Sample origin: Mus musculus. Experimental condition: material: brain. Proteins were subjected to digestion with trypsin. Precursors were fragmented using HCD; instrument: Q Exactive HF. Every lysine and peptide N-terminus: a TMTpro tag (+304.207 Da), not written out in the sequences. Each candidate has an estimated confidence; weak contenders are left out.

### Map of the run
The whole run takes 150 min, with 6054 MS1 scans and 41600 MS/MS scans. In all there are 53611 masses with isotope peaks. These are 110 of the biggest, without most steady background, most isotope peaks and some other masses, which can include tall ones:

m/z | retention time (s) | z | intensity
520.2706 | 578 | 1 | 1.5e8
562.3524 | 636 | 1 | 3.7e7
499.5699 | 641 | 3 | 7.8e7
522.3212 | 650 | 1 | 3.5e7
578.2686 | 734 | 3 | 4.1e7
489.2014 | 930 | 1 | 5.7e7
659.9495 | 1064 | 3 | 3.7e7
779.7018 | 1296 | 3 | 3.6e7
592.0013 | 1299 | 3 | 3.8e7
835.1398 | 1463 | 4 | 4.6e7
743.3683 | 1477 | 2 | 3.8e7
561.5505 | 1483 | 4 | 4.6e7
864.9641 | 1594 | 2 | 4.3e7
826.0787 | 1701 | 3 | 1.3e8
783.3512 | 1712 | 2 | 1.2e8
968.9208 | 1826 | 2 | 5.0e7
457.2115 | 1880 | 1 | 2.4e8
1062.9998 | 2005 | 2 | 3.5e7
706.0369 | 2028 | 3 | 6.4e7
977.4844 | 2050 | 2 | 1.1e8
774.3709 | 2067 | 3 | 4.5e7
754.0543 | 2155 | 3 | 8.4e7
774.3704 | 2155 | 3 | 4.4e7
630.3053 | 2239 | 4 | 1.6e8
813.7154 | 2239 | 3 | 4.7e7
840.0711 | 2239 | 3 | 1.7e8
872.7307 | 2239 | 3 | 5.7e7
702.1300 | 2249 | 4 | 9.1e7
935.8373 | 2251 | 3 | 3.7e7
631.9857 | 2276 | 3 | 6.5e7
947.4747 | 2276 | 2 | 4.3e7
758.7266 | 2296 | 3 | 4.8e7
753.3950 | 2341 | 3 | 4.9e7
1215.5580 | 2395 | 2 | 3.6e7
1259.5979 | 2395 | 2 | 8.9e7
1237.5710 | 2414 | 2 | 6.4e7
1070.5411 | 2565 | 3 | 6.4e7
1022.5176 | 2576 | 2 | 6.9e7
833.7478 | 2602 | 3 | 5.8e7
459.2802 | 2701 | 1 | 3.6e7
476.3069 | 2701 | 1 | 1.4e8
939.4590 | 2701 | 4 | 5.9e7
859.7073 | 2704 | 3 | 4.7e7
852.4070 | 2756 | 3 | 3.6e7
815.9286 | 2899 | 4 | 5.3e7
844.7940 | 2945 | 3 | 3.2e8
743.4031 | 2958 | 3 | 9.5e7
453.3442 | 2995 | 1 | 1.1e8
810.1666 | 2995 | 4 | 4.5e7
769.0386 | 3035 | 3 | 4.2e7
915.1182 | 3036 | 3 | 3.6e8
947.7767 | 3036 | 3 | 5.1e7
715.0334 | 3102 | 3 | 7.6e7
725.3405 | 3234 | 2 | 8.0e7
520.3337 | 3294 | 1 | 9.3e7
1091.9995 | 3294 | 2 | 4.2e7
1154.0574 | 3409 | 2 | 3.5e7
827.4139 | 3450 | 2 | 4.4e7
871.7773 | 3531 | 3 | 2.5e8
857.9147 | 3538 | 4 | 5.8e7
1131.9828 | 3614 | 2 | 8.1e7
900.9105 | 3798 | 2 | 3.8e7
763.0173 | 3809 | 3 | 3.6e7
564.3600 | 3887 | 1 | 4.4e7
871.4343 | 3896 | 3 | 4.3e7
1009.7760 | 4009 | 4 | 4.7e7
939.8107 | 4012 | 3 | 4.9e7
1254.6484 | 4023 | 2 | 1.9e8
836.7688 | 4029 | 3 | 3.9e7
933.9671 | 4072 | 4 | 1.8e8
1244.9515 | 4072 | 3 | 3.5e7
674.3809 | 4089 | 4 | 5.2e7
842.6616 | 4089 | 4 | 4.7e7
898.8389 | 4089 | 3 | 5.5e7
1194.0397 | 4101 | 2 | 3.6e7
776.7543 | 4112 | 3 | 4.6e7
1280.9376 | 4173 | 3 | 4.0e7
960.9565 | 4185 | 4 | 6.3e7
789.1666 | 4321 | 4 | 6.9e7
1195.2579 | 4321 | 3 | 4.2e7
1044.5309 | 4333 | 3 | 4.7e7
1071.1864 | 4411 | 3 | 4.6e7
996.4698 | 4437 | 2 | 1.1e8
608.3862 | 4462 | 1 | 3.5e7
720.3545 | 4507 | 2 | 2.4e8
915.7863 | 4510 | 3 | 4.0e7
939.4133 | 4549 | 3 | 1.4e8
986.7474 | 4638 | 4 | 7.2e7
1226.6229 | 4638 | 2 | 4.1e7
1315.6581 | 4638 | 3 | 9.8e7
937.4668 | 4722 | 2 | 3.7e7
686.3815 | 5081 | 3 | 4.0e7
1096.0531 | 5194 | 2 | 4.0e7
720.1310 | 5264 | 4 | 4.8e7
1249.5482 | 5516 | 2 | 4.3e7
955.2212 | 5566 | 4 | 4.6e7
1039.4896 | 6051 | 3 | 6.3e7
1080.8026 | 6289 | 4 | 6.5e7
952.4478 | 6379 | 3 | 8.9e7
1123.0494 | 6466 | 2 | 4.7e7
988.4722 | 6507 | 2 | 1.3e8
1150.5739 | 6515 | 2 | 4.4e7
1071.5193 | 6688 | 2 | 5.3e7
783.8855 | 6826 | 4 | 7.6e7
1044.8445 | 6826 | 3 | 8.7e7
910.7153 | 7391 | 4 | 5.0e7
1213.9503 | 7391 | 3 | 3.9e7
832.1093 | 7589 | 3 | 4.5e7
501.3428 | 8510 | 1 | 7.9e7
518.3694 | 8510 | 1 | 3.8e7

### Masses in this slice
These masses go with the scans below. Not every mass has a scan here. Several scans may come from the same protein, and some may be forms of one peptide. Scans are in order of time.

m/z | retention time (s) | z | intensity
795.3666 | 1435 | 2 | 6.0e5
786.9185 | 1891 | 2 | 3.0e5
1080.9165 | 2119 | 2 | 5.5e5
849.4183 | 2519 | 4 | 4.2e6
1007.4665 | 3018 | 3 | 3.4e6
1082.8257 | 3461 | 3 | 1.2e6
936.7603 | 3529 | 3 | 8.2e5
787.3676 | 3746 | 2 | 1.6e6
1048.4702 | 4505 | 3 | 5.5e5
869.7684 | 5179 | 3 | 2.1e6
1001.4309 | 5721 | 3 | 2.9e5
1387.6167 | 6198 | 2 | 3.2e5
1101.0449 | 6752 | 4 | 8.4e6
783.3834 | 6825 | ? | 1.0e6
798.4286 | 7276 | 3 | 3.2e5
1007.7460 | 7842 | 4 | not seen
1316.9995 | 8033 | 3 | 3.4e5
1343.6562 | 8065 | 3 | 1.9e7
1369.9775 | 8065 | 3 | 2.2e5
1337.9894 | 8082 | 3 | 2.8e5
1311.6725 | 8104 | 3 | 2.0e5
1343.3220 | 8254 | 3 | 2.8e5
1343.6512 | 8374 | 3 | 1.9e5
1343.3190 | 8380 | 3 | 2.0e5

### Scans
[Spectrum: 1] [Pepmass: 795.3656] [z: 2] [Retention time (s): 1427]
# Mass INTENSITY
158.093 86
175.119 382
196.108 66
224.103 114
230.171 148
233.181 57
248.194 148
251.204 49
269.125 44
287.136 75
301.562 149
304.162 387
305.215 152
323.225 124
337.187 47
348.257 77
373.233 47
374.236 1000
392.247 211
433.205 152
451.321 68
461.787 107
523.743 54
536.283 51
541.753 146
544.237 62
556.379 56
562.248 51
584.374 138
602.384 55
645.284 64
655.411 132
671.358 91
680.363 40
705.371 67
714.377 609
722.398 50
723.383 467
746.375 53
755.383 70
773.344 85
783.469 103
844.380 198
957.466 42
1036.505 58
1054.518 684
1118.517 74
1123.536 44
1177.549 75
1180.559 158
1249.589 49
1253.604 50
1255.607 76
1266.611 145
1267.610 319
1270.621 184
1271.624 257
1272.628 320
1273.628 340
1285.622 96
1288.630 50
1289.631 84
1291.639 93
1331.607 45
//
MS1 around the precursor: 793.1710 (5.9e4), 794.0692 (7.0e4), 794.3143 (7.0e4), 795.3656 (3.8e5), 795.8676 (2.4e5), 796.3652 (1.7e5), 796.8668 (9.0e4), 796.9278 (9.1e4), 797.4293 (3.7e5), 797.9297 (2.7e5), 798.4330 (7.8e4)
Annotated peaks:
- 158.093: y1-NH3
- 175.119: y1
- 287.136: y2-NH3
- 304.162: y2
- 305.215: intact tag
- 433.205: y3
- 544.237: y4-H2O
- 562.248: y4
- 584.374: b3-H3PO4
- 645.284: y5-CH4SO
- 655.411: b4-H3PO4
- 746.375: prec-H3PO4++
- 773.344: y6-CH4SO
- 783.469: b5-H3PO4
- 844.380: y7-CH4SO
- 957.466: y8-CH4SO
- 1054.518: y9-CH4SO
- 1118.517: y9
ID: S[Phospho]PLAQM[Oxidation]EEER
Match confidence: 0.99
Protein: Septin-7 (Septin7, O55131)

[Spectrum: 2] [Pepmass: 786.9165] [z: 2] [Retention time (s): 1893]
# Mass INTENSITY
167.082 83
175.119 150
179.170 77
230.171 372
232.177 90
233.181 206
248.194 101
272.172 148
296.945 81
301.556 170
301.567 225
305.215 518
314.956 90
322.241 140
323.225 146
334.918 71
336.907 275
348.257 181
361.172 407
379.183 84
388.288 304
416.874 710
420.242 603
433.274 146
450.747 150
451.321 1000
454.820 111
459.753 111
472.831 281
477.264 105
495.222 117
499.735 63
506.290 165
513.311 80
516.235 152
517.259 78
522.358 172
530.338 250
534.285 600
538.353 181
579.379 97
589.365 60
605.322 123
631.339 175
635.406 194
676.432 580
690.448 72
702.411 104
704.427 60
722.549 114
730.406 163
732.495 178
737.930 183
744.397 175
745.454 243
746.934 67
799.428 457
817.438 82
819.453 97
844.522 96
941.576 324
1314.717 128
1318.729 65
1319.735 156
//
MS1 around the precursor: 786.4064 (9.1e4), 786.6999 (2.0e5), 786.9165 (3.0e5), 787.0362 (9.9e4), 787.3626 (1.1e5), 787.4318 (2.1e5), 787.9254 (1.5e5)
Annotated peaks:
- 305.215: intact tag
- 420.242: b1
- 451.321: y1
- 506.290: a2
- 517.259: b2-NH3
- 534.285: b2
- 579.379: y2
- 631.339: b3
- 676.432: y3
- 702.411: a4
- 730.406: b4
- 737.930: prec-H3PO4++
- 745.454: y4-H3PO4
- 799.428: b5-H3PO4
- 844.522: y5-H3PO4
- 941.576: y6-H3PO4
ID: DNPVS[Phospho]PQK
Match confidence: 0.99
Protein: tRNA methyltransferase 10 homolog A (Trmt10a, A0A0R4J205)

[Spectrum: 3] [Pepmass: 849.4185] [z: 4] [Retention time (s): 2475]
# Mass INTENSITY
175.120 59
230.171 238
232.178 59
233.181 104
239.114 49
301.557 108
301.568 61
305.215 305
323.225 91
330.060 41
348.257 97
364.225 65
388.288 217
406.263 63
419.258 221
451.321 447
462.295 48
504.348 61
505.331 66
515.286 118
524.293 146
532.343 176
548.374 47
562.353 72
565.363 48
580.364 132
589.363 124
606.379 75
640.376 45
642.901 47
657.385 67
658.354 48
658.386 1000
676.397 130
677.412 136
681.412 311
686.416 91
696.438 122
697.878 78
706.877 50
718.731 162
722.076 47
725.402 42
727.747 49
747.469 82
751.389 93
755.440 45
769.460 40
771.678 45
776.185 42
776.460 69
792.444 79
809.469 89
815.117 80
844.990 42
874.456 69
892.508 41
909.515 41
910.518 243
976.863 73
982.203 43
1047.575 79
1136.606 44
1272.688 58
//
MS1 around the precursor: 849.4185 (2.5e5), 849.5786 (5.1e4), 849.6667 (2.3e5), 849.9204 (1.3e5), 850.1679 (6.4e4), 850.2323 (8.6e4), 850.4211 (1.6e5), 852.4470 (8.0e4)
Annotated peaks:
- 239.114: TH internal
- 305.215: intact tag
- 419.258: b1
- 451.321: y1
- 504.348: a2
- 515.286: y6-H2O++
- 524.293: y6++
- 532.343: b2
- 562.353: y2-H2O
- 580.364: y2
- 589.363: b3
- 642.901: b7-H3PO4++
- 658.386: b4-H3PO4
- 681.412: y3
- 706.877: y10-H3PO4++
- 755.440: b5-H3PO4
- 792.444: y4-NH3
- 809.469: y4
- 874.456: y13-H3PO4++
- 892.508: y5-H2O
- 910.518: y5
- 1047.575: y6
- 1272.688: y8
ID: NLGS[Phospho]PPKS[Phospho]PTHAS[Phospho]PQHTQTEK
Match confidence: 0.60
Other possibilities: NLGSPPKS[Phospho]PT[Phospho]HAS[Phospho]PQHTQTEK, 0.20; NLGS[Phospho]PPKSPT[Phospho]HAS[Phospho]PQHTQTEK, 0.15
Positional isomers that this scan does not fully resolve.
Protein: Bridge-like lipid transfer protein family member 3B (Bltp3b, A2RSJ4)

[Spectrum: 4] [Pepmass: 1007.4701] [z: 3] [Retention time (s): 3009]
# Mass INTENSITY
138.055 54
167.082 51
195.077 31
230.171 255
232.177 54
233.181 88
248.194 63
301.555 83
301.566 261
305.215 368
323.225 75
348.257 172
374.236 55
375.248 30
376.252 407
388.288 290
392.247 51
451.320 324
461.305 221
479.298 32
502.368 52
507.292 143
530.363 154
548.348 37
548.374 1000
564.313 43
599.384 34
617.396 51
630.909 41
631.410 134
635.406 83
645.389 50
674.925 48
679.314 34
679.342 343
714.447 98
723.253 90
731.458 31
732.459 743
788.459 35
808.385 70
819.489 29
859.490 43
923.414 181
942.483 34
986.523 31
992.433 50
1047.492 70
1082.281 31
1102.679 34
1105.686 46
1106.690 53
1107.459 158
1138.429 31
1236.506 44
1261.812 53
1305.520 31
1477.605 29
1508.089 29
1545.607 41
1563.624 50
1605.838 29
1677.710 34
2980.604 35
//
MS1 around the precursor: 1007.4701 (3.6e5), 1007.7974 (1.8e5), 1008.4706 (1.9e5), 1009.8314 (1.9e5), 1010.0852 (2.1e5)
Annotated peaks:
- 305.215: intact tag
- 348.257: a1
- 376.252: b1
- 451.320: y1
- 479.298: a2
- 507.292: b2
- 530.363: y2-H2O
- 548.374: y2
- 564.313: b3
- 617.396: y3-H2O
- 631.410: y6++
- 635.406: y3
- 674.925: y7++
- 679.342: b4
- 714.447: y4-H2O
- 732.459: y4
- 808.385: b5
- 859.490: y12-H3PO4++
- 923.414: b6
- 992.433: b7-H3PO4
- 1107.459: b8-H3PO4
- 1236.506: b9-H3PO4
- 1261.812: y6
ID: AMGDEDS[Phospho]DES[Phospho]GGGSPKPSPK
Match confidence: 0.70
Other possibilities: AMGDEDS[Phospho]DESGGGS[Phospho]PKPSPK, 0.25
Positional isomers that this scan does not fully resolve.
Protein: Disks large-associated protein 4 (Dlgap4, B1AZP2)

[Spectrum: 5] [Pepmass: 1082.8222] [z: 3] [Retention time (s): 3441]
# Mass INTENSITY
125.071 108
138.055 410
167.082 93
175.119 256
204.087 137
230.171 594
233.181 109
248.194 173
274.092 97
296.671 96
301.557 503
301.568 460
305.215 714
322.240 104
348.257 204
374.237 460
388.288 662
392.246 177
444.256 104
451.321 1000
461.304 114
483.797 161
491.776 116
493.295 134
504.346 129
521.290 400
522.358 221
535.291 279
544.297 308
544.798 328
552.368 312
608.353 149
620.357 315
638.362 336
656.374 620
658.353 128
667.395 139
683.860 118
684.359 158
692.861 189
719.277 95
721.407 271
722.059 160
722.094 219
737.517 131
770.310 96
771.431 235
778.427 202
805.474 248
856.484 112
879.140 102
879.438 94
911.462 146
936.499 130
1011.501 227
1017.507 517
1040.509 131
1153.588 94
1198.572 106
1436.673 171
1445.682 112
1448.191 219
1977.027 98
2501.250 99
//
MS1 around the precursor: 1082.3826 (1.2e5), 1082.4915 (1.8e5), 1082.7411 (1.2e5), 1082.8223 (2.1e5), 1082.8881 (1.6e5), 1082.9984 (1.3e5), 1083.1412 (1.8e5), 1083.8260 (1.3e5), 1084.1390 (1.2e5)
Annotated peaks:
- 175.119: y1
- 305.215: intact tag
- 392.246: b1
- 444.256: y4-H2O
- 491.776: y9-H2O++
- 493.295: a2
- 521.290: b2
- 535.291: y10-H2O++
- 544.297: y10++
- 544.798: y10++ isotope
- 620.357: b3
- 638.362: y6-H2O
- 656.374: y6
- 658.353: y12++
- 692.861: y13-H3PO4++
- 721.407: b4
- 936.499: b6
- 1436.673: b25-H3PO4++
ID: SEVTSQS[Phospho]GLSNSSDS[Phospho]LDSSTRPPSVTR selected as M+1
Match confidence: 0.25
Other possibilities: SEVTSQS[Phospho]GLSNSSDSLDSS[Phospho]TRPPSVTR selected as M+1, 0.15; SEVTSQS[Phospho]GLSNSSDSLDSST[Phospho]RPPSVTR selected as M+1, 0.15; other, 0.45
Positional isomers that this scan does not fully resolve.
Protein: Disks large-associated protein 4 (Dlgap4, B1AZP2), if the peptide is right

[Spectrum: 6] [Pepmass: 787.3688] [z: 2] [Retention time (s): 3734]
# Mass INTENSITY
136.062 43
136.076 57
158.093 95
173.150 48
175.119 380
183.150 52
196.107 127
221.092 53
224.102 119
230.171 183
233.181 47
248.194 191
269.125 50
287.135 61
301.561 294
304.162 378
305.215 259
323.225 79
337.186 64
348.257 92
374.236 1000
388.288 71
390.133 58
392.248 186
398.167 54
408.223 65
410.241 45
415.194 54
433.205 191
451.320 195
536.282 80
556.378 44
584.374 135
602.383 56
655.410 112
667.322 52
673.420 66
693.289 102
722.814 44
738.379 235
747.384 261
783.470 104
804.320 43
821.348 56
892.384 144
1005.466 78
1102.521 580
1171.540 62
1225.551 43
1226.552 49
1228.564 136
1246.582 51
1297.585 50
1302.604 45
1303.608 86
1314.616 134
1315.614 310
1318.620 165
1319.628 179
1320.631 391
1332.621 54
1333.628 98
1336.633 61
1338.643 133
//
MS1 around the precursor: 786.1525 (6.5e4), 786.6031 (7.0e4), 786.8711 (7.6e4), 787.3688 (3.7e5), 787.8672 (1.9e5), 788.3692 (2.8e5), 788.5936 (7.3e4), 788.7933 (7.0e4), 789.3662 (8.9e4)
Compared with scan 1, the neutral mass is about 15.99 Da lighter. The peaks in common include scan 1's y1, y2 and y3. Moved by the same mass: scan 1's y9 to 1102.521.
Annotated peaks:
- 158.093: y1-NH3
- 175.119: y1
- 287.135: y2-NH3
- 304.162: y2
- 305.215: intact tag
- 390.133: MEE internal
- 410.241: PLAQ internal
- 415.194: y3-H2O
- 433.205: y3
- 584.374: b3-H3PO4
- 655.410: b4-H3PO4
- 693.289: y5
- 738.379: prec-H3PO4++
- 783.470: b5-H3PO4
- 804.320: y6-NH3
- 821.348: y6
- 892.384: y7
- 1005.466: y8
- 1102.521: y9
ID: S[Phospho]PLAQMEEER
Match confidence: 0.99
Protein: Septin-7 (Septin7, O55131)

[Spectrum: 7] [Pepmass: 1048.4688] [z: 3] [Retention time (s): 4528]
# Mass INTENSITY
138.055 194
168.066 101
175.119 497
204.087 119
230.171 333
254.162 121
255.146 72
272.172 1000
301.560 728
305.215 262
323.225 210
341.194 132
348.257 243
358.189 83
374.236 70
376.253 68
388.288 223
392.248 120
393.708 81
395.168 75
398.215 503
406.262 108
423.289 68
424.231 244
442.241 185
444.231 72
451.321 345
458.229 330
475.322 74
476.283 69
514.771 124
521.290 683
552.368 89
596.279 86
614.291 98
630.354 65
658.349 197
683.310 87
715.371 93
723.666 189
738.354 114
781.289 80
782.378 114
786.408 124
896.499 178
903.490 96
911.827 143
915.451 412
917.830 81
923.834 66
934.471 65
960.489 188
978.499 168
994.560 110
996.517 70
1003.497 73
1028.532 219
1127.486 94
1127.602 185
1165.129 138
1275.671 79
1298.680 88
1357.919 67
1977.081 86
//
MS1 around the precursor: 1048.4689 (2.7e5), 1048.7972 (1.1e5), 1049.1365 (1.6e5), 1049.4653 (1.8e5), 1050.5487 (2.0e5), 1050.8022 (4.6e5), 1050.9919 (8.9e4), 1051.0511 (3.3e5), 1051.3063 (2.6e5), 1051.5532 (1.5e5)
Annotated peaks:
- 175.119: y1
- 254.162: y2-H2O
- 255.146: y2-NH3
- 272.172: y2
- 305.215: intact tag
- 341.194: y3-H3PO4
- 358.189: b4++
- 393.708: b5++
- 395.168: HGAE internal
- 406.262: b1
- 442.241: y4-H3PO4
- 458.229: b6++
- 514.771: b7++
- 521.290: b2
- 614.291: y6-H3PO4
- 630.354: a3
- 658.349: b3
- 715.371: b4
- 781.289: y7-H3PO4
- 786.408: b5
- 915.451: b6
- 1028.532: b7
- 1127.602: b8
ID: TDHGAEIVY[Phospho]KS[Phospho]PVVS[Phospho]GDTS[Phospho]PR
Match confidence: 0.95
Protein: Microtubule-associated protein tau (Mapt, P10637)

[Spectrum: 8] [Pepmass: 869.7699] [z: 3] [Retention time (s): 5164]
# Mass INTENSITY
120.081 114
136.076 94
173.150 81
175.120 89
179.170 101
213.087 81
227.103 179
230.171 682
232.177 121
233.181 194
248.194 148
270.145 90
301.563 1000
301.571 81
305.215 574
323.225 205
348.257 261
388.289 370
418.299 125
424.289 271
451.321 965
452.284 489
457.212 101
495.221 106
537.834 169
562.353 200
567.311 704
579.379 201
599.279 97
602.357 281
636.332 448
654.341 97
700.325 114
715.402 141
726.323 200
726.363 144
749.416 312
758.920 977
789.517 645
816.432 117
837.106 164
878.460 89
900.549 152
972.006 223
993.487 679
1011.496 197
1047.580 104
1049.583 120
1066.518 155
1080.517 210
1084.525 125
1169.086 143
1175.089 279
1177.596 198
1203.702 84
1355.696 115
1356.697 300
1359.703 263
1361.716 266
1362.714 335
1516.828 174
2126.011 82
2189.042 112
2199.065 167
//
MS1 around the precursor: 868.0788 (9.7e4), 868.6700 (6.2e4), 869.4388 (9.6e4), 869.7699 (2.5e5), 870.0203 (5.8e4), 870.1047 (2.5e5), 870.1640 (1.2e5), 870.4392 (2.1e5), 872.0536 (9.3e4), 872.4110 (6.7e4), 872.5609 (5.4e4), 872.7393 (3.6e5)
Annotated peaks:
- 120.081: imm F
- 227.103: PE internal
- 305.215: intact tag
- 424.289: a1
- 451.321: y1
- 452.284: b1
- 537.834: y6++
- 562.353: y2-NH3
- 567.311: b2
- 579.379: y2
- 602.357: y7++
- 636.332: b3-H3PO4
- 715.402: y9++
- 749.416: b4-H3PO4
- 758.920: y10++
- 789.517: y4
- 816.432: y11++
- 837.106: prec-H3PO4+++
- 878.460: b5-H3PO4
- 900.549: y5-H2O
- 972.006: y14-H3PO4++
- 993.487: b6-H3PO4
- 1080.517: b7-H3PO4
- 1203.702: y7
- 1516.828: y10
ID: FDS[Phospho]LEDSPEEREPLQK
Match confidence: 0.99
Protein: Succinate dehydrogenase assembly factor 4, mitochondrial (Sdhaf4, Q8BTE0)

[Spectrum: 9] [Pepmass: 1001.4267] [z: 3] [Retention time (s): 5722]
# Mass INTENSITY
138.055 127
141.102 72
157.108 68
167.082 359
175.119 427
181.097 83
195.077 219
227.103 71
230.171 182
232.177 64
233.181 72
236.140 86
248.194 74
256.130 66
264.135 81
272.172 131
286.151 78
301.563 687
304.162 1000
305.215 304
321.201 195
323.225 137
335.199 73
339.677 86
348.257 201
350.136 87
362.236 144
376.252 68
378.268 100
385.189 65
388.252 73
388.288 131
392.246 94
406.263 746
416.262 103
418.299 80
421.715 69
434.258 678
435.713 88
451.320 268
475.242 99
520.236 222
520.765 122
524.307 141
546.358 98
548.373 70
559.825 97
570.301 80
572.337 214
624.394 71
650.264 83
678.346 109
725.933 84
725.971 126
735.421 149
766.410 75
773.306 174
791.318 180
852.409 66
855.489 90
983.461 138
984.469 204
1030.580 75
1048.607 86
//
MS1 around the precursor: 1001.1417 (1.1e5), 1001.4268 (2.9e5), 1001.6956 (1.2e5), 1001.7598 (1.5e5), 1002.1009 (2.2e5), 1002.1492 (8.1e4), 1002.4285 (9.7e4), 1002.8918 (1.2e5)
Annotated peaks:
- 157.108: y1-H2O
- 175.119: y1
- 286.151: y2-H2O
- 304.162: y2
- 305.215: intact tag
- 406.263: a1
- 434.258: b1
- 520.236: y4
- 678.346: b3
- 791.318: y7-H3PO4
- 855.489: b6-CH4SO
ID: EPM[Oxidation]VAAVAALTDARDS[Phospho]DSS[Phospho]DTDER
Match confidence: 0.35
Other possibilities: EPM[Oxidation]VAAVAALTDARDS[Phospho]DS[Phospho]SDTDER, 0.30; EPM[Oxidation]VAAVAALT[Phospho]DARDSDSS[Phospho]DTDER, 0.15; EPM[Oxidation]VAAVAALT[Phospho]DARDSDS[Phospho]SDTDER, 0.10; other, 0.10
Positional isomers that this scan does not fully resolve.
Protein: Ubiquitin carboxyl-terminal hydrolase 20 (Usp20, Q8C6M1)

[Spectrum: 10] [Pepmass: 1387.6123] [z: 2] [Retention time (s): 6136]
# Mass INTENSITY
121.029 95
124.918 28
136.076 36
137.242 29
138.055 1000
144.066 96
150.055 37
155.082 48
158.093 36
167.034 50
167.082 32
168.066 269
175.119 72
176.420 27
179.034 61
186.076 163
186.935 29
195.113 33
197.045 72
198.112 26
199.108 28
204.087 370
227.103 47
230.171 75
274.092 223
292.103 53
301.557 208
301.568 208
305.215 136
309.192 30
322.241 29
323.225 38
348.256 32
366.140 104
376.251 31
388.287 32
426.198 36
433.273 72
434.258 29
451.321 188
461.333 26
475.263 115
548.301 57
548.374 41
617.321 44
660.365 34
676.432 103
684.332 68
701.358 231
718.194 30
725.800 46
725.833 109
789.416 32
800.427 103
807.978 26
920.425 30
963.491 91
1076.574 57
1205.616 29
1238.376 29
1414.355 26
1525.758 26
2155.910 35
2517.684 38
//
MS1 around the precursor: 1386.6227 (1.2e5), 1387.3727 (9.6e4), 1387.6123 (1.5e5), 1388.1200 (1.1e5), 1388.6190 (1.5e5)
Annotated peaks:
- 136.076: imm Y
- 158.093: y1-NH3
- 175.119: y1
- 305.215: intact tag
- 433.273: b1
- 475.263: y4
- 548.301: b2
- 617.321: b3-H3PO4
- 684.332: y6-NH3
- 701.358: y6
- 800.427: y7
- 963.491: y8
- 1076.574: y9
- 1205.616: y10
ID: QN[Deamidated]S[Phospho]AT[Phospho]ESADSIEIYVPEAQTR
Match confidence: 0.70
Other possibilities: Q[Deamidated]NS[Phospho]AT[Phospho]ESADSIEIYVPEAQTR, 0.15
Protein: Disks large-associated protein 4 (Dlgap4, B1AZP2)

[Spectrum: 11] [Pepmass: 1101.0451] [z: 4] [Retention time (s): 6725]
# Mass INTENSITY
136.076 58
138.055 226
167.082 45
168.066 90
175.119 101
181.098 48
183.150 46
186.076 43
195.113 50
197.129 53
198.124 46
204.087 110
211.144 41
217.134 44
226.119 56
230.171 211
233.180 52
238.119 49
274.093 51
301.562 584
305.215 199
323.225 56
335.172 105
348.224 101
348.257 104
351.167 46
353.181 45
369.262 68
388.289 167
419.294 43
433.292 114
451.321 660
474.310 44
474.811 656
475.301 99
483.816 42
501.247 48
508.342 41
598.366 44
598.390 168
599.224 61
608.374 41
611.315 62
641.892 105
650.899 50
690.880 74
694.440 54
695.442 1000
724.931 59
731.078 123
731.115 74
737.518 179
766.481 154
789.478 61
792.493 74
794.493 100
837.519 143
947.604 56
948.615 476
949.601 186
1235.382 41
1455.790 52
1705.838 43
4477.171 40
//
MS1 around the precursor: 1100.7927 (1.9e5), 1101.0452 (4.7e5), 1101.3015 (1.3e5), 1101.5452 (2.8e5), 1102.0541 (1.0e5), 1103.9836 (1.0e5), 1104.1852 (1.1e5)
Annotated peaks: no ion series assigned
ID: no peptide assigned

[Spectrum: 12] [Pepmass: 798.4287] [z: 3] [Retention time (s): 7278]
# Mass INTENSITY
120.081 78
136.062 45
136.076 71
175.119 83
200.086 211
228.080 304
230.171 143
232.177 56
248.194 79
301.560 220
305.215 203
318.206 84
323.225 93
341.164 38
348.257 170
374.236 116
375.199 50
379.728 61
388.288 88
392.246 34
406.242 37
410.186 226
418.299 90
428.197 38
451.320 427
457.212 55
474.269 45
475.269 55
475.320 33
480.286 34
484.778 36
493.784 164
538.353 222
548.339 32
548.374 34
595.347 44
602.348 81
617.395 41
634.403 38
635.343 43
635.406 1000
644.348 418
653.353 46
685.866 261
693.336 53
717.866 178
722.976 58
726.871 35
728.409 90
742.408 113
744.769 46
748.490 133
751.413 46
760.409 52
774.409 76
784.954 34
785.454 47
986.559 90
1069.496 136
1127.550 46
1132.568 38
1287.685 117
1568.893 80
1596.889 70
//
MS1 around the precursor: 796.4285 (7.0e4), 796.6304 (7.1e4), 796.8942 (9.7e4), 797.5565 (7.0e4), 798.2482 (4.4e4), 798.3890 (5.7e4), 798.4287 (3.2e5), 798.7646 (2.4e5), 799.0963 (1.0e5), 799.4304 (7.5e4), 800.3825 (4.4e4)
Annotated peaks:
- 305.215: intact tag
- 318.206: y3++
- 379.728: b4-H3PO4++
- 451.320: y1
- 493.784: b6-H3PO4++
- 538.353: y2
- 602.348: b3-H3PO4
- 617.395: y3-H2O
- 635.406: y3
- 644.348: b9-H3PO4++
- 693.336: b9++
- 717.866: b10-H3PO4++
- 748.490: y4
- 774.409: b11-H3PO4++
- 986.559: b6-H3PO4
- 1287.685: b9-H3PO4
ID: S[Phospho]LDRLDSVDM[Oxidation]LLPSK
Match confidence: 0.99
Protein: Disks large-associated protein 4 (Dlgap4, B1AZP2)

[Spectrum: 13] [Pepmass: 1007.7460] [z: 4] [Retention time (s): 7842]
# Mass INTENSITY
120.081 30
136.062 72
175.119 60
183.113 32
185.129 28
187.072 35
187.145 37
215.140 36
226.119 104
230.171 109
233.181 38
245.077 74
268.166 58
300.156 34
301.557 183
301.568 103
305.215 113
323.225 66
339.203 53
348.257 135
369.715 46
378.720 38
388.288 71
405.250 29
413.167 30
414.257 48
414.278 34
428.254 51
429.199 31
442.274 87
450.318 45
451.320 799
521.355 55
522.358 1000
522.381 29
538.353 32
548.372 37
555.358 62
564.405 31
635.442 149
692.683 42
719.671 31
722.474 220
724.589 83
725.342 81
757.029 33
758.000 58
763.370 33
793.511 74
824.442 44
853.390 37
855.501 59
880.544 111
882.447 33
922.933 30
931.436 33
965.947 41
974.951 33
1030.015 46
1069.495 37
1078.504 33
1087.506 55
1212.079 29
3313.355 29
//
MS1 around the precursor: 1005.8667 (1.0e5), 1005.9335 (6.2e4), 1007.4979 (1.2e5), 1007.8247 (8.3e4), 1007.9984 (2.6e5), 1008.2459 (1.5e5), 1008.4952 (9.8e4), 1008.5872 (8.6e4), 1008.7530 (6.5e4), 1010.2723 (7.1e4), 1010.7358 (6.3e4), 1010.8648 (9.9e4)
Annotated peaks:
- 185.129: LA internal
- 187.072: AD internal
- 187.145: TL-CO internal
- 215.140: TL internal
- 226.119: PQ internal
- 245.077: DE internal
- 300.156: LAD internal
- 305.215: intact tag
- 339.203: PQL internal
- 369.715: b4-H2O++
- 378.720: b4++
- 414.278: a1
- 428.254: b5++
- 429.199: LADE internal
- 442.274: b1
- 451.320: y1
- 522.358: y2
- 555.358: b2
- 635.442: y3
- 722.474: y4
- 793.511: y5
- 855.501: b5
- 880.544: y6
ID: HLSNVSS[Phospho]TGSIDM[Oxidation]VDS[Phospho]PQLATLADEVSASLAK
Match confidence: 0.20
Other possibilities: HLSNVSSTGS[Phospho]IDM[Oxidation]VDS[Phospho]PQLATLADEVSASLAK, 0.15; HLSNVSSTGSIDM[Oxidation]VDS[Phospho]PQLAT[Phospho]LADEVSASLAK, 0.10; HLSNVS[Phospho]STGSIDM[Oxidation]VDS[Phospho]PQLATLADEVSASLAK, 0.10; other, 0.45
Positional isomers that this scan does not fully resolve.
Protein: Microtubule-associated protein tau (Mapt, P10637), if the peptide is right

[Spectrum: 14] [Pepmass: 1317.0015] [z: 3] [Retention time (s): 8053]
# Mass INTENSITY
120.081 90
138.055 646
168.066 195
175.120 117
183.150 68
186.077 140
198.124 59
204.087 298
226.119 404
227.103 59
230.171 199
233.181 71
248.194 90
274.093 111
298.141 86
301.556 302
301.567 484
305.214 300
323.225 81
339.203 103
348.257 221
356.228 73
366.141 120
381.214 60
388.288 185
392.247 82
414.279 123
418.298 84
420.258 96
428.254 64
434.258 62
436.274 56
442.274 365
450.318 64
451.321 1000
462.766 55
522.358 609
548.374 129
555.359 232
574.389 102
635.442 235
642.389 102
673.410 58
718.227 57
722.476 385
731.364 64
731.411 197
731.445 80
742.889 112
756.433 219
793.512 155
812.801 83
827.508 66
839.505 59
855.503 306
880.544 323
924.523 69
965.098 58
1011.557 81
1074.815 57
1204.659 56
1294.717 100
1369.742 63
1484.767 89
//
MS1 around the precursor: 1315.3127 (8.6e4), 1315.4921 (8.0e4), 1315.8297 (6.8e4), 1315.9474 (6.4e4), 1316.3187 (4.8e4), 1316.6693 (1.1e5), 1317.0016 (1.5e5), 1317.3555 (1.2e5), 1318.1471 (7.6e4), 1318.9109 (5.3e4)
Annotated peaks:
- 198.124: PQ-CO internal
- 226.119: PQ internal
- 305.214: intact tag
- 339.203: PQL internal
- 414.279: a1
- 428.254: b5++
- 442.274: b1
- 451.321: y1
- 462.766: b6-H3PO4++
- 522.358: y2
- 555.359: b2
- 635.442: y3
- 642.389: b3
- 722.476: y4
- 742.889: b12-H3PO4++
- 756.433: b4
- 793.512: y5
- 827.508: a5
- 855.503: b5
- 880.544: y6
- 924.523: b6-H3PO4
- 1011.557: b7-H3PO4
- 1294.717: y10
- 1369.742: b11-H3PO4
- 1484.767: b12-H3PO4
ID: HLSNVS[Phospho]STGSIDM[Oxidation]VDSPQLATLADEVSASLAK selected as M+1
Match confidence: 0.65
Other possibilities: HLSNVSS[Phospho]TGSIDM[Oxidation]VDSPQLATLADEVSASLAK selected as M+1, 0.10; HLSNVSSTGS[Phospho]IDM[Oxidation]VDSPQLATLADEVSASLAK selected as M+1, 0.10; HLSNVSST[Phospho]GSIDM[Oxidation]VDSPQLATLADEVSASLAK selected as M+1, 0.05
Positional isomers that this scan does not fully resolve.
Protein: Microtubule-associated protein tau (Mapt, P10637)

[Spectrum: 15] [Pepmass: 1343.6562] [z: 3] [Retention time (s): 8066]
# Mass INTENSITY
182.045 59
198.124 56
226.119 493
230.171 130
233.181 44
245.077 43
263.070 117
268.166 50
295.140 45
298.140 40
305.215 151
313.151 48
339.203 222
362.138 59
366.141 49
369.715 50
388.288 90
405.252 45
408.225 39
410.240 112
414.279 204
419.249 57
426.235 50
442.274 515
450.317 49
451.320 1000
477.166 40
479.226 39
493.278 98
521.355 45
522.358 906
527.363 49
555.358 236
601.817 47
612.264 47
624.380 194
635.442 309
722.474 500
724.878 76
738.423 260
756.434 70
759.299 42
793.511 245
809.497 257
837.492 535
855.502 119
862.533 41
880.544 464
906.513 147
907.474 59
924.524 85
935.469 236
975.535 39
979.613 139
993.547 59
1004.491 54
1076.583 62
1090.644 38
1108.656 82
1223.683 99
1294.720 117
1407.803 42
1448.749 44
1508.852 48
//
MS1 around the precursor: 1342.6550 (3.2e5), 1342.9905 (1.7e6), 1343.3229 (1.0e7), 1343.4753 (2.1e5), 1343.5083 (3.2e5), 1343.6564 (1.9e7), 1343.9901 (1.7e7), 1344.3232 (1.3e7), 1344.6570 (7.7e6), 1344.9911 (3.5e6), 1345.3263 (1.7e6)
Annotated peaks:
- 198.124: PQ-CO internal
- 226.119: PQ internal
- 245.077: DE internal
- 263.070: DM[Oxidation] internal
- 305.215: intact tag
- 339.203: PQL internal
- 362.138: DM[Oxidation]V internal
- 369.715: b4-H3PO4++
- 410.240: PQLA internal
- 414.279: a1
- 419.249: b5-H3PO4++
- 442.274: b1
- 451.320: y1
- 477.166: DM[Oxidation]VD internal
- 522.358: y2
- 527.363: a2
- 555.358: b2
- 624.380: b3-H3PO4
- 635.442: y3
- 722.474: y4
- 738.423: b4-H3PO4
- 793.511: y5
- 837.492: b5-H3PO4
- 862.533: y6-H2O
- 880.544: y6
- 907.474: a5
- 924.524: b6-H3PO4
- 935.469: b5
- 979.613: y7
- 1004.491: b6-H2O
- 1090.644: y8-H2O
- 1108.656: y8
- 1223.683: y9
- 1294.720: y10
- 1407.803: y11
- 1508.852: y12
ID: HLS[Phospho]NVSSTGSIDM[Oxidation]VDS[Phospho]PQLATLADEVSASLAK selected as M+1
Match confidence: 0.75
Other possibilities: HLS[Phospho]NVSSTGS[Phospho]IDM[Oxidation]VDSPQLATLADEVSASLAK selected as M+1, 0.10; HLS[Phospho]NVSS[Phospho]TGSIDM[Oxidation]VDSPQLATLADEVSASLAK selected as M+1, 0.05
Positional isomers that this scan does not fully resolve.
Protein: Microtubule-associated protein tau (Mapt, P10637)

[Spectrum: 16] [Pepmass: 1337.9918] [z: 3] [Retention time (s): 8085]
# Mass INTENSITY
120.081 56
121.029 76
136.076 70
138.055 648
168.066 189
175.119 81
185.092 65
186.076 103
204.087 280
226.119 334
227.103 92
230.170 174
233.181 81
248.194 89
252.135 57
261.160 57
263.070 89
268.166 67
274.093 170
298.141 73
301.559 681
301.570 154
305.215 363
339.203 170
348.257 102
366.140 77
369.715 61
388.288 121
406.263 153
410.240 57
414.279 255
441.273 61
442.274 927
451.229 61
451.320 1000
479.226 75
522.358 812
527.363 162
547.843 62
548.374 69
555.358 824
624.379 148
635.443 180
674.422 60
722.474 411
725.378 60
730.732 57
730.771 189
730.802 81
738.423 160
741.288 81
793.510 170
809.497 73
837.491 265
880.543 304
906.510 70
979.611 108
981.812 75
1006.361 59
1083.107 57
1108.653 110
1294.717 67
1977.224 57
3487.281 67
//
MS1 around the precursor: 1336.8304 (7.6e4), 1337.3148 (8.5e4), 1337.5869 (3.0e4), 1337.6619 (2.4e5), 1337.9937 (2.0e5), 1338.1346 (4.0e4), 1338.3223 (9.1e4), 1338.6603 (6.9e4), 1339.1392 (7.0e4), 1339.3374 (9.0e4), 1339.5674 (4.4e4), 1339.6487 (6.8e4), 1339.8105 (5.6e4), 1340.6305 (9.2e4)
Annotated peaks:
- 226.119: PQ internal
- 305.215: intact tag
- 339.203: PQL internal
- 369.715: b4-H3PO4++
- 410.240: PQLA internal
- 414.279: a1
- 442.274: b1
- 451.320: y1
- 522.358: y2
- 527.363: a2
- 555.358: b2
- 624.379: b3-H3PO4
- 635.443: y3
- 722.474: y4
- 738.423: b4-H3PO4
- 793.510: y5
- 837.491: b5-H3PO4
- 880.543: y6
- 979.611: y7
- 1108.653: y8
- 1294.717: y10
ID: HLS[Phospho]NVSSTGSIDMVDS[Phospho]PQLATLADEVSASLAK
Match confidence: 0.50
Other possibilities: HLS[Phospho]NVSSTGS[Phospho]IDMVDSPQLATLADEVSASLAK, 0.10; HLS[Phospho]NVSS[Phospho]TGSIDMVDSPQLATLADEVSASLAK, 0.05; HLS[Phospho]NVS[Phospho]STGSIDMVDSPQLATLADEVSASLAK, 0.05; other, 0.30
Positional isomers that this scan does not fully resolve.
Protein: Microtubule-associated protein tau (Mapt, P10637), if the peptide is right

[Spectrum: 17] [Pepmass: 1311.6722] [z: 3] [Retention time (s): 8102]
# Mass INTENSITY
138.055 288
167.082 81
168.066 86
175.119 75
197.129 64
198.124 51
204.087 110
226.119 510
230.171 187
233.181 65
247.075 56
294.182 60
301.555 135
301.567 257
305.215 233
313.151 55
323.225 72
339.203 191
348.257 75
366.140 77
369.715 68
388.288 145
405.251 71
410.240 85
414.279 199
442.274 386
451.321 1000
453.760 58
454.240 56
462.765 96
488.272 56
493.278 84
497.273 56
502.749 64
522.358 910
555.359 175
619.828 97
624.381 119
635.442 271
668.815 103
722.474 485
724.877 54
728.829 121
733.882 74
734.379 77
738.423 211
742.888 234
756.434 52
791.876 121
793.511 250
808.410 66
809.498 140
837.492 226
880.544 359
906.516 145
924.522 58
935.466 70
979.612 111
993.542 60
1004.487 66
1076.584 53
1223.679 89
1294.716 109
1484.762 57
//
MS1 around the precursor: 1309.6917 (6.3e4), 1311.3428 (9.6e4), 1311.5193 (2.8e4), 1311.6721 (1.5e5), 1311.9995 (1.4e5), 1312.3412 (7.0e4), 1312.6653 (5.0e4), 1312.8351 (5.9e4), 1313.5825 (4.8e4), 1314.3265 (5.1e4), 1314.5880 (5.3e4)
Annotated peaks:
- 198.124: PQ-CO internal
- 226.119: PQ internal
- 247.075: DM internal
- 305.215: intact tag
- 313.151: SPQ internal
- 339.203: PQL internal
- 369.715: b4-H3PO4++
- 410.240: PQLA internal
- 414.279: a1
- 442.274: b1
- 451.321: y1
- 462.765: b6-H3PO4++
- 502.749: b6-H2O++
- 522.358: y2
- 555.359: b2
- 624.381: b3-H3PO4
- 635.442: y3
- 668.815: b10-H2O++
- 722.474: y4
- 738.423: b4-H3PO4
- 742.888: b12-H3PO4++
- 791.876: b12++
- 793.511: y5
- 808.410: b13-H3PO4++
- 837.492: b5-H3PO4
- 880.544: y6
- 924.522: b6-H3PO4
- 935.466: b5
- 979.612: y7
- 1004.487: b6-H2O
- 1223.679: y9
- 1294.716: y10
- 1484.762: b12-H3PO4
ID: HLS[Phospho]NVSSTGSIDMVDSPQLATLADEVSASLAK selected as M+1
Match confidence: 0.95
Protein: Microtubule-associated protein tau (Mapt, P10637)

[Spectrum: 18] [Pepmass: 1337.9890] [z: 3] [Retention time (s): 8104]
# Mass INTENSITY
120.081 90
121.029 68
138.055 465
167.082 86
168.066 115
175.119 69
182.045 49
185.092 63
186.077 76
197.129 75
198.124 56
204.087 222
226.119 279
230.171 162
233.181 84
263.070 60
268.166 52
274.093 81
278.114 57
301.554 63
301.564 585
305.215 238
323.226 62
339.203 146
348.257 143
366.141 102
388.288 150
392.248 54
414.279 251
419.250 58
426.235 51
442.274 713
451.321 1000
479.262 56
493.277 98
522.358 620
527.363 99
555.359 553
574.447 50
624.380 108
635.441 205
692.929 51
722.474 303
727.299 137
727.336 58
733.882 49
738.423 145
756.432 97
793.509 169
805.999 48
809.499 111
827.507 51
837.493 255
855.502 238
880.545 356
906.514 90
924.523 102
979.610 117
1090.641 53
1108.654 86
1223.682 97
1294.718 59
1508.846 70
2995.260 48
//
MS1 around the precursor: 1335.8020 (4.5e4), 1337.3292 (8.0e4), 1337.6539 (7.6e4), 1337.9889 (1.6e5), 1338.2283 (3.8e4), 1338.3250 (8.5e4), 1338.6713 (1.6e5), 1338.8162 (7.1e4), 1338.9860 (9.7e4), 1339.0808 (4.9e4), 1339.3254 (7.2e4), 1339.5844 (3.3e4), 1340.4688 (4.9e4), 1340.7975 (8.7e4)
Annotated peaks:
- 198.124: PQ-CO internal
- 226.119: PQ internal
- 305.215: intact tag
- 339.203: PQL internal
- 414.279: a1
- 419.250: b5-H2O++
- 442.274: b1
- 451.321: y1
- 522.358: y2
- 527.363: a2
- 555.359: b2
- 624.380: b3-H2O
- 635.441: y3
- 722.474: y4
- 738.423: b4-H2O
- 756.432: b4
- 793.509: y5
- 827.507: a5
- 837.493: b5-H2O
- 855.502: b5
- 880.545: y6
- 924.523: b6-H3PO4
- 979.610: y7
- 1090.641: y8-H2O
- 1108.654: y8
- 1223.682: y9
- 1294.718: y10
- 1508.846: y12
ID: HLSNVS[Phospho]STGSIDMVDS[Phospho]PQLATLADEVSASLAK
Match confidence: 0.30
Other possibilities: HLSNVSS[Phospho]TGSIDMVDS[Phospho]PQLATLADEVSASLAK, 0.20; HLSNVSSTGS[Phospho]IDMVDS[Phospho]PQLATLADEVSASLAK, 0.10; HLSNVSST[Phospho]GSIDMVDS[Phospho]PQLATLADEVSASLAK, 0.10; other, 0.30
Positional isomers that this scan does not fully resolve.
Protein: Microtubule-associated protein tau (Mapt, P10637), if the peptide is right

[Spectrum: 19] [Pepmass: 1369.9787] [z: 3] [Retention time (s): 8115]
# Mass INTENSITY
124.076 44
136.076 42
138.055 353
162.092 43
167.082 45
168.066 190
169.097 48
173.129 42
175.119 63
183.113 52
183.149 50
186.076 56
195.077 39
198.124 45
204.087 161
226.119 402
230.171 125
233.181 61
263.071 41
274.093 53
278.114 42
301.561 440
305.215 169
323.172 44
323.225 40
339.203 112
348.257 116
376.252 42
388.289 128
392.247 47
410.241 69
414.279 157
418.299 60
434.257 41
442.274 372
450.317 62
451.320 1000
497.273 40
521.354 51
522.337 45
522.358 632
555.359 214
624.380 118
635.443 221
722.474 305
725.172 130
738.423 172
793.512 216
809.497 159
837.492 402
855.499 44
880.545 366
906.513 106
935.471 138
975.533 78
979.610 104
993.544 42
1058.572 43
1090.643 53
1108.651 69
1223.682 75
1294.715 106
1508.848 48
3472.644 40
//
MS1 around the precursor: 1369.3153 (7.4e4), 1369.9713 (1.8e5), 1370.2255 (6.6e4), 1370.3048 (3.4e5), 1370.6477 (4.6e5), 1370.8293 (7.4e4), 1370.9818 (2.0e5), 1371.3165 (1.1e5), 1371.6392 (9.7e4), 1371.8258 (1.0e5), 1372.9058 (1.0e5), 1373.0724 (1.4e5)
Annotated peaks:
- 198.124: PQ-CO internal
- 226.119: PQ internal
- 263.071: DM[Oxidation] internal
- 305.215: intact tag
- 339.203: PQL internal
- 410.241: PQLA internal
- 414.279: a1
- 442.274: b1
- 451.320: y1
- 522.358: y2
- 555.359: b2
- 624.380: b3-H3PO4
- 635.443: y3
- 722.474: y4
- 738.423: b4-H3PO4
- 793.512: y5
- 837.492: b5-H3PO4
- 880.545: y6
- 935.471: b5
- 979.610: y7
- 1090.643: y8-H2O
- 1108.651: y8
- 1223.682: y9
- 1294.715: y10
- 1508.848: y12
ID: HLS[Phospho]NVSSTGS[Phospho]IDM[Oxidation]VDS[Phospho]PQLATLADEVSASLAK
Match confidence: 0.25
Other possibilities: HLS[Phospho]NVSS[Phospho]TGSIDM[Oxidation]VDS[Phospho]PQLATLADEVSASLAK, 0.20; HLS[Phospho]NVSST[Phospho]GSIDM[Oxidation]VDS[Phospho]PQLATLADEVSASLAK, 0.15; HLS[Phospho]NVS[Phospho]STGSIDM[Oxidation]VDS[Phospho]PQLATLADEVSASLAK, 0.10; other, 0.30
Positional isomers that this scan does not fully resolve.
Protein: Microtubule-associated protein tau (Mapt, P10637), if the peptide is right

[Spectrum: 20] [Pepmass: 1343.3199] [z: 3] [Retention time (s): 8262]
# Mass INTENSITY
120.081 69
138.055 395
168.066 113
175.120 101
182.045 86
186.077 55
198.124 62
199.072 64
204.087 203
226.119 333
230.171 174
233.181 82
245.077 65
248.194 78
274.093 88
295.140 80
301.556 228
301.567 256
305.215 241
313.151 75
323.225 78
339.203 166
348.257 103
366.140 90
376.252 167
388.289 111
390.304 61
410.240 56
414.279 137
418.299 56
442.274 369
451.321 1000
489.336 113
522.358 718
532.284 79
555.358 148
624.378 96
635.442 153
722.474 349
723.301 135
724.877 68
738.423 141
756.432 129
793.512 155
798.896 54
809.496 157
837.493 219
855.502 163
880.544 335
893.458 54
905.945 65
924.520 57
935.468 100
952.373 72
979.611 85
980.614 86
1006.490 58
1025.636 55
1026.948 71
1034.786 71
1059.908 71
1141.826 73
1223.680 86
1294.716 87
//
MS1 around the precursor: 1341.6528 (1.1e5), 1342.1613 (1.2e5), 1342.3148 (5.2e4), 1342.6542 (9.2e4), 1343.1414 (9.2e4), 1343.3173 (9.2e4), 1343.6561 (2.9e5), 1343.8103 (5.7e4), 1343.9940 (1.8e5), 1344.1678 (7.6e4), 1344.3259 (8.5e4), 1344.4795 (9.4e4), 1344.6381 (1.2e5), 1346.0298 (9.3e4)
Annotated peaks:
- 198.124: PQ-CO internal
- 226.119: PQ internal
- 245.077: DE internal
- 305.215: intact tag
- 339.203: PQL internal
- 410.240: PQLA internal
- 414.279: a1
- 442.274: b1
- 451.321: y1
- 522.358: y2
- 555.358: b2
- 624.378: b3-H2O
- 635.442: y3
- 722.474: y4
- 738.423: b4-H2O
- 756.432: b4
- 793.512: y5
- 837.493: b5-H2O
- 855.502: b5
- 880.544: y6
- 924.520: b6-H3PO4
- 979.611: y7
- 980.614: y7 isotope
- 1223.680: y9
- 1294.716: y10
ID: HLSNVS[Phospho]STGSIDM[Oxidation]VDS[Phospho]PQLATLADEVSASLAK
Match confidence: 0.20
Other possibilities: HLSNVSS[Phospho]TGSIDM[Oxidation]VDS[Phospho]PQLATLADEVSASLAK, 0.15; HLSNVSSTGS[Phospho]IDM[Oxidation]VDS[Phospho]PQLATLADEVSASLAK, 0.10; HLSNVSST[Phospho]GSIDM[Oxidation]VDS[Phospho]PQLATLADEVSASLAK, 0.10; other, 0.45
Positional isomers that this scan does not fully resolve.
Protein: Microtubule-associated protein tau (Mapt, P10637), if the peptide is right

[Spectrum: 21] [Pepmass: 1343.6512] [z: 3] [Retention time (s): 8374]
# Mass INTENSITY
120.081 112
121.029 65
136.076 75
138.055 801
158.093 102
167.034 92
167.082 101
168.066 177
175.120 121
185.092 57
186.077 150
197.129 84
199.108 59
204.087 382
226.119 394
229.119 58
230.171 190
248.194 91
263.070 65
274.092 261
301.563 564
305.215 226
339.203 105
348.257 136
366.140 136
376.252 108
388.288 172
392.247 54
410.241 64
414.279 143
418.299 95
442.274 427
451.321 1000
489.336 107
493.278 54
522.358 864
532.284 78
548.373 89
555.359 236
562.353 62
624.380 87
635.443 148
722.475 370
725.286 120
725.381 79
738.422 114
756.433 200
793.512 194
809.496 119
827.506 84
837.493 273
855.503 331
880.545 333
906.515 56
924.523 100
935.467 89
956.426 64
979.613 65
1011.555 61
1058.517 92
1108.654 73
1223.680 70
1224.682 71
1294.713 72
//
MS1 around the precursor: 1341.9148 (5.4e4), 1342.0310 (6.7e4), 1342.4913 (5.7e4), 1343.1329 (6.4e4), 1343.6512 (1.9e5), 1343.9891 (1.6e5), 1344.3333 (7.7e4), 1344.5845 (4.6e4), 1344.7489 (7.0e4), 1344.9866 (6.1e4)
Annotated peaks:
- 226.119: PQ internal
- 229.119: ID internal
- 263.070: DM[Oxidation] internal
- 305.215: intact tag
- 339.203: PQL internal
- 410.241: PQLA internal
- 414.279: a1
- 442.274: b1
- 451.321: y1
- 522.358: y2
- 555.359: b2
- 624.380: b3-H2O
- 635.443: y3
- 722.475: y4
- 738.422: b4-H2O
- 756.433: b4
- 793.512: y5
- 827.506: a5
- 837.493: b5-H2O
- 855.503: b5
- 880.545: y6
- 924.523: b6-H3PO4
- 979.613: y7
- 1011.555: b7-H3PO4
- 1108.654: y8
- 1223.680: y9
- 1224.682: y9 isotope
- 1294.713: y10
ID: HLSNVS[Phospho]STGSIDM[Oxidation]VDS[Phospho]PQLATLADEVSASLAK selected as M+1
Match confidence: 0.20
Other possibilities: HLSNVSS[Phospho]TGSIDM[Oxidation]VDS[Phospho]PQLATLADEVSASLAK selected as M+1, 0.15; HLSNVSST[Phospho]GSIDM[Oxidation]VDS[Phospho]PQLATLADEVSASLAK selected as M+1, 0.10; HLSNVSSTGS[Phospho]IDM[Oxidation]VDS[Phospho]PQLATLADEVSASLAK selected as M+1, 0.10; other, 0.45
Positional isomers that this scan does not fully resolve.
Protein: Microtubule-associated protein tau (Mapt, P10637), if the peptide is right

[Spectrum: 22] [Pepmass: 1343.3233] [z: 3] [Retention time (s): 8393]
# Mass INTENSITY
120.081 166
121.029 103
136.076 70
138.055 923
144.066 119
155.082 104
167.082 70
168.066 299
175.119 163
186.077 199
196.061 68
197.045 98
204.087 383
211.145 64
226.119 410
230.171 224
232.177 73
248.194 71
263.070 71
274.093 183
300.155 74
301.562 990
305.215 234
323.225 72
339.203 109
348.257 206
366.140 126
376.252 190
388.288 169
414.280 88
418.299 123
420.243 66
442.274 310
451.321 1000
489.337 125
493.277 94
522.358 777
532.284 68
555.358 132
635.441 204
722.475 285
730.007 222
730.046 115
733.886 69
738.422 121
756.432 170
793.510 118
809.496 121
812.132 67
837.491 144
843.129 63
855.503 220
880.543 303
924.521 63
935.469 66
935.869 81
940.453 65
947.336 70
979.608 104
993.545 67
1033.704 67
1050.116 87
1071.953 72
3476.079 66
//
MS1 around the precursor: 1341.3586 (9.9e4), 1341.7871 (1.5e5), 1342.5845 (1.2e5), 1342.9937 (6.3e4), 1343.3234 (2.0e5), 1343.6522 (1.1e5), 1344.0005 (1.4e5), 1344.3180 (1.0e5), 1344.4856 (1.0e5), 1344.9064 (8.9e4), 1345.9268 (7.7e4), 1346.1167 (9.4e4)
Annotated peaks:
- 300.155: LAD internal
- 305.215: intact tag
- 339.203: PQL internal
- 414.280: a1
- 442.274: b1
- 451.321: y1
- 522.358: y2
- 555.358: b2
- 635.441: y3
- 722.475: y4
- 738.422: b4-H2O
- 756.432: b4
- 793.510: y5
- 837.491: b5-H2O
- 855.503: b5
- 880.543: y6
- 924.521: b6-H3PO4
- 979.608: y7
ID: HLSNVS[Phospho]STGSIDM[Oxidation]VDS[Phospho]PQLATLADEVSASLAK
Match confidence: 0.20
Other possibilities: HLSNVSS[Phospho]TGSIDM[Oxidation]VDS[Phospho]PQLATLADEVSASLAK, 0.15; HLSNVSSTGS[Phospho]IDM[Oxidation]VDS[Phospho]PQLATLADEVSASLAK, 0.10; HLSNVSST[Phospho]GSIDM[Oxidation]VDS[Phospho]PQLATLADEVSASLAK, 0.10; other, 0.45
Positional isomers that this scan does not fully resolve.
Protein: Microtubule-associated protein tau (Mapt, P10637), if the peptide is right

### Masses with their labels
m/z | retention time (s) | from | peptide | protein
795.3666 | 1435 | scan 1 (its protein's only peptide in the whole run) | S[Phospho]PLAQM[Oxidation]EEER | Septin7 (rests on one peptide)
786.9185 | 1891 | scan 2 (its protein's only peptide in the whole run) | DNPVS[Phospho]PQK | Trmt10a (rests on one peptide)
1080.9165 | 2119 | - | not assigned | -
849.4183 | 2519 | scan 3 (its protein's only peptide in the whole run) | NLGS[Phospho]PPKS[Phospho]PTHAS[Phospho]PQHTQTEK (site uncertain) | Bltp3b (rests on one peptide)
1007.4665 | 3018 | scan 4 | AMGDEDS[Phospho]DES[Phospho]GGGSPKPSPK (site uncertain) | Dlgap4
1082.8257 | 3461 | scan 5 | SEVTSQS[Phospho]GLSNSSDS[Phospho]LDSSTRPPSVTR selected as M+1 (only a guess) | Dlgap4, if the peptide is right
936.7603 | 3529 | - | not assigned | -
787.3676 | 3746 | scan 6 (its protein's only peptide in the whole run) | S[Phospho]PLAQMEEER | Septin7 (rests on one peptide)
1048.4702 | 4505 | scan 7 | TDHGAEIVY[Phospho]KS[Phospho]PVVS[Phospho]GDTS[Phospho]PR | Mapt
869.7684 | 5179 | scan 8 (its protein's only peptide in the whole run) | FDS[Phospho]LEDSPEEREPLQK | Sdhaf4 (rests on one peptide)
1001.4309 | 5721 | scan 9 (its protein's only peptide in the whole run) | EPM[Oxidation]VAAVAALTDARDS[Phospho]DSS[Phospho]DTDER (site uncertain) | Usp20 (rests on one peptide)
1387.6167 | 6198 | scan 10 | QN[Deamidated]S[Phospho]AT[Phospho]ESADSIEIYVPEAQTR (uncertain) | Dlgap4
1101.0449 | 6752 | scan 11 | not assigned | -
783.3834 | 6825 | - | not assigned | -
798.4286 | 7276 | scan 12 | S[Phospho]LDRLDSVDM[Oxidation]LLPSK | Dlgap4
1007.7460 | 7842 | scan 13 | HLSNVSS[Phospho]TGSIDM[Oxidation]VDS[Phospho]PQLATLADEVSASLAK (only a guess) | Mapt, if the peptide is right
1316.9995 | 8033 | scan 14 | HLSNVS[Phospho]STGSIDM[Oxidation]VDSPQLATLADEVSASLAK selected as M+1 (site uncertain) | Mapt
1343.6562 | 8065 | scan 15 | HLS[Phospho]NVSSTGSIDM[Oxidation]VDS[Phospho]PQLATLADEVSASLAK selected as M+1 (site uncertain) | Mapt
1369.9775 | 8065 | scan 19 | HLS[Phospho]NVSSTGS[Phospho]IDM[Oxidation]VDS[Phospho]PQLATLADEVSASLAK (only a guess) | Mapt, if the peptide is right
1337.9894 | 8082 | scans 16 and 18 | HLS[Phospho]NVSSTGSIDMVDS[Phospho]PQLATLADEVSASLAK (uncertain) | Mapt, if the peptide is right
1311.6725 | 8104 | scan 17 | HLS[Phospho]NVSSTGSIDMVDSPQLATLADEVSASLAK selected as M+1 | Mapt
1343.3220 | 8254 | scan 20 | HLSNVS[Phospho]STGSIDM[Oxidation]VDS[Phospho]PQLATLADEVSASLAK (only a guess) | Mapt, if the peptide is right
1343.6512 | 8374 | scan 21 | HLSNVS[Phospho]STGSIDM[Oxidation]VDS[Phospho]PQLATLADEVSASLAK selected as M+1 (only a guess) | Mapt, if the peptide is right
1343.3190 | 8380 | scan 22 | HLSNVS[Phospho]STGSIDM[Oxidation]VDS[Phospho]PQLATLADEVSASLAK (only a guess) | Mapt, if the peptide is right

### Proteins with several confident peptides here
- Scans 4, 10 and 12: 3 peptides of Disks large-associated protein 4 (Dlgap4, B1AZP2). These scans cover residues 371-390, 415-429 and 971-991 of its 992 residues. Scan 5 may belong here too.
- Scans 7, 14, 15 and 17: 2 peptides of Microtubule-associated protein tau (Mapt, P10637). These scans cover residues 678-730 of its 733 residues. Scans 13, 16, 18, 19, 20, 21 and 22 may belong here too.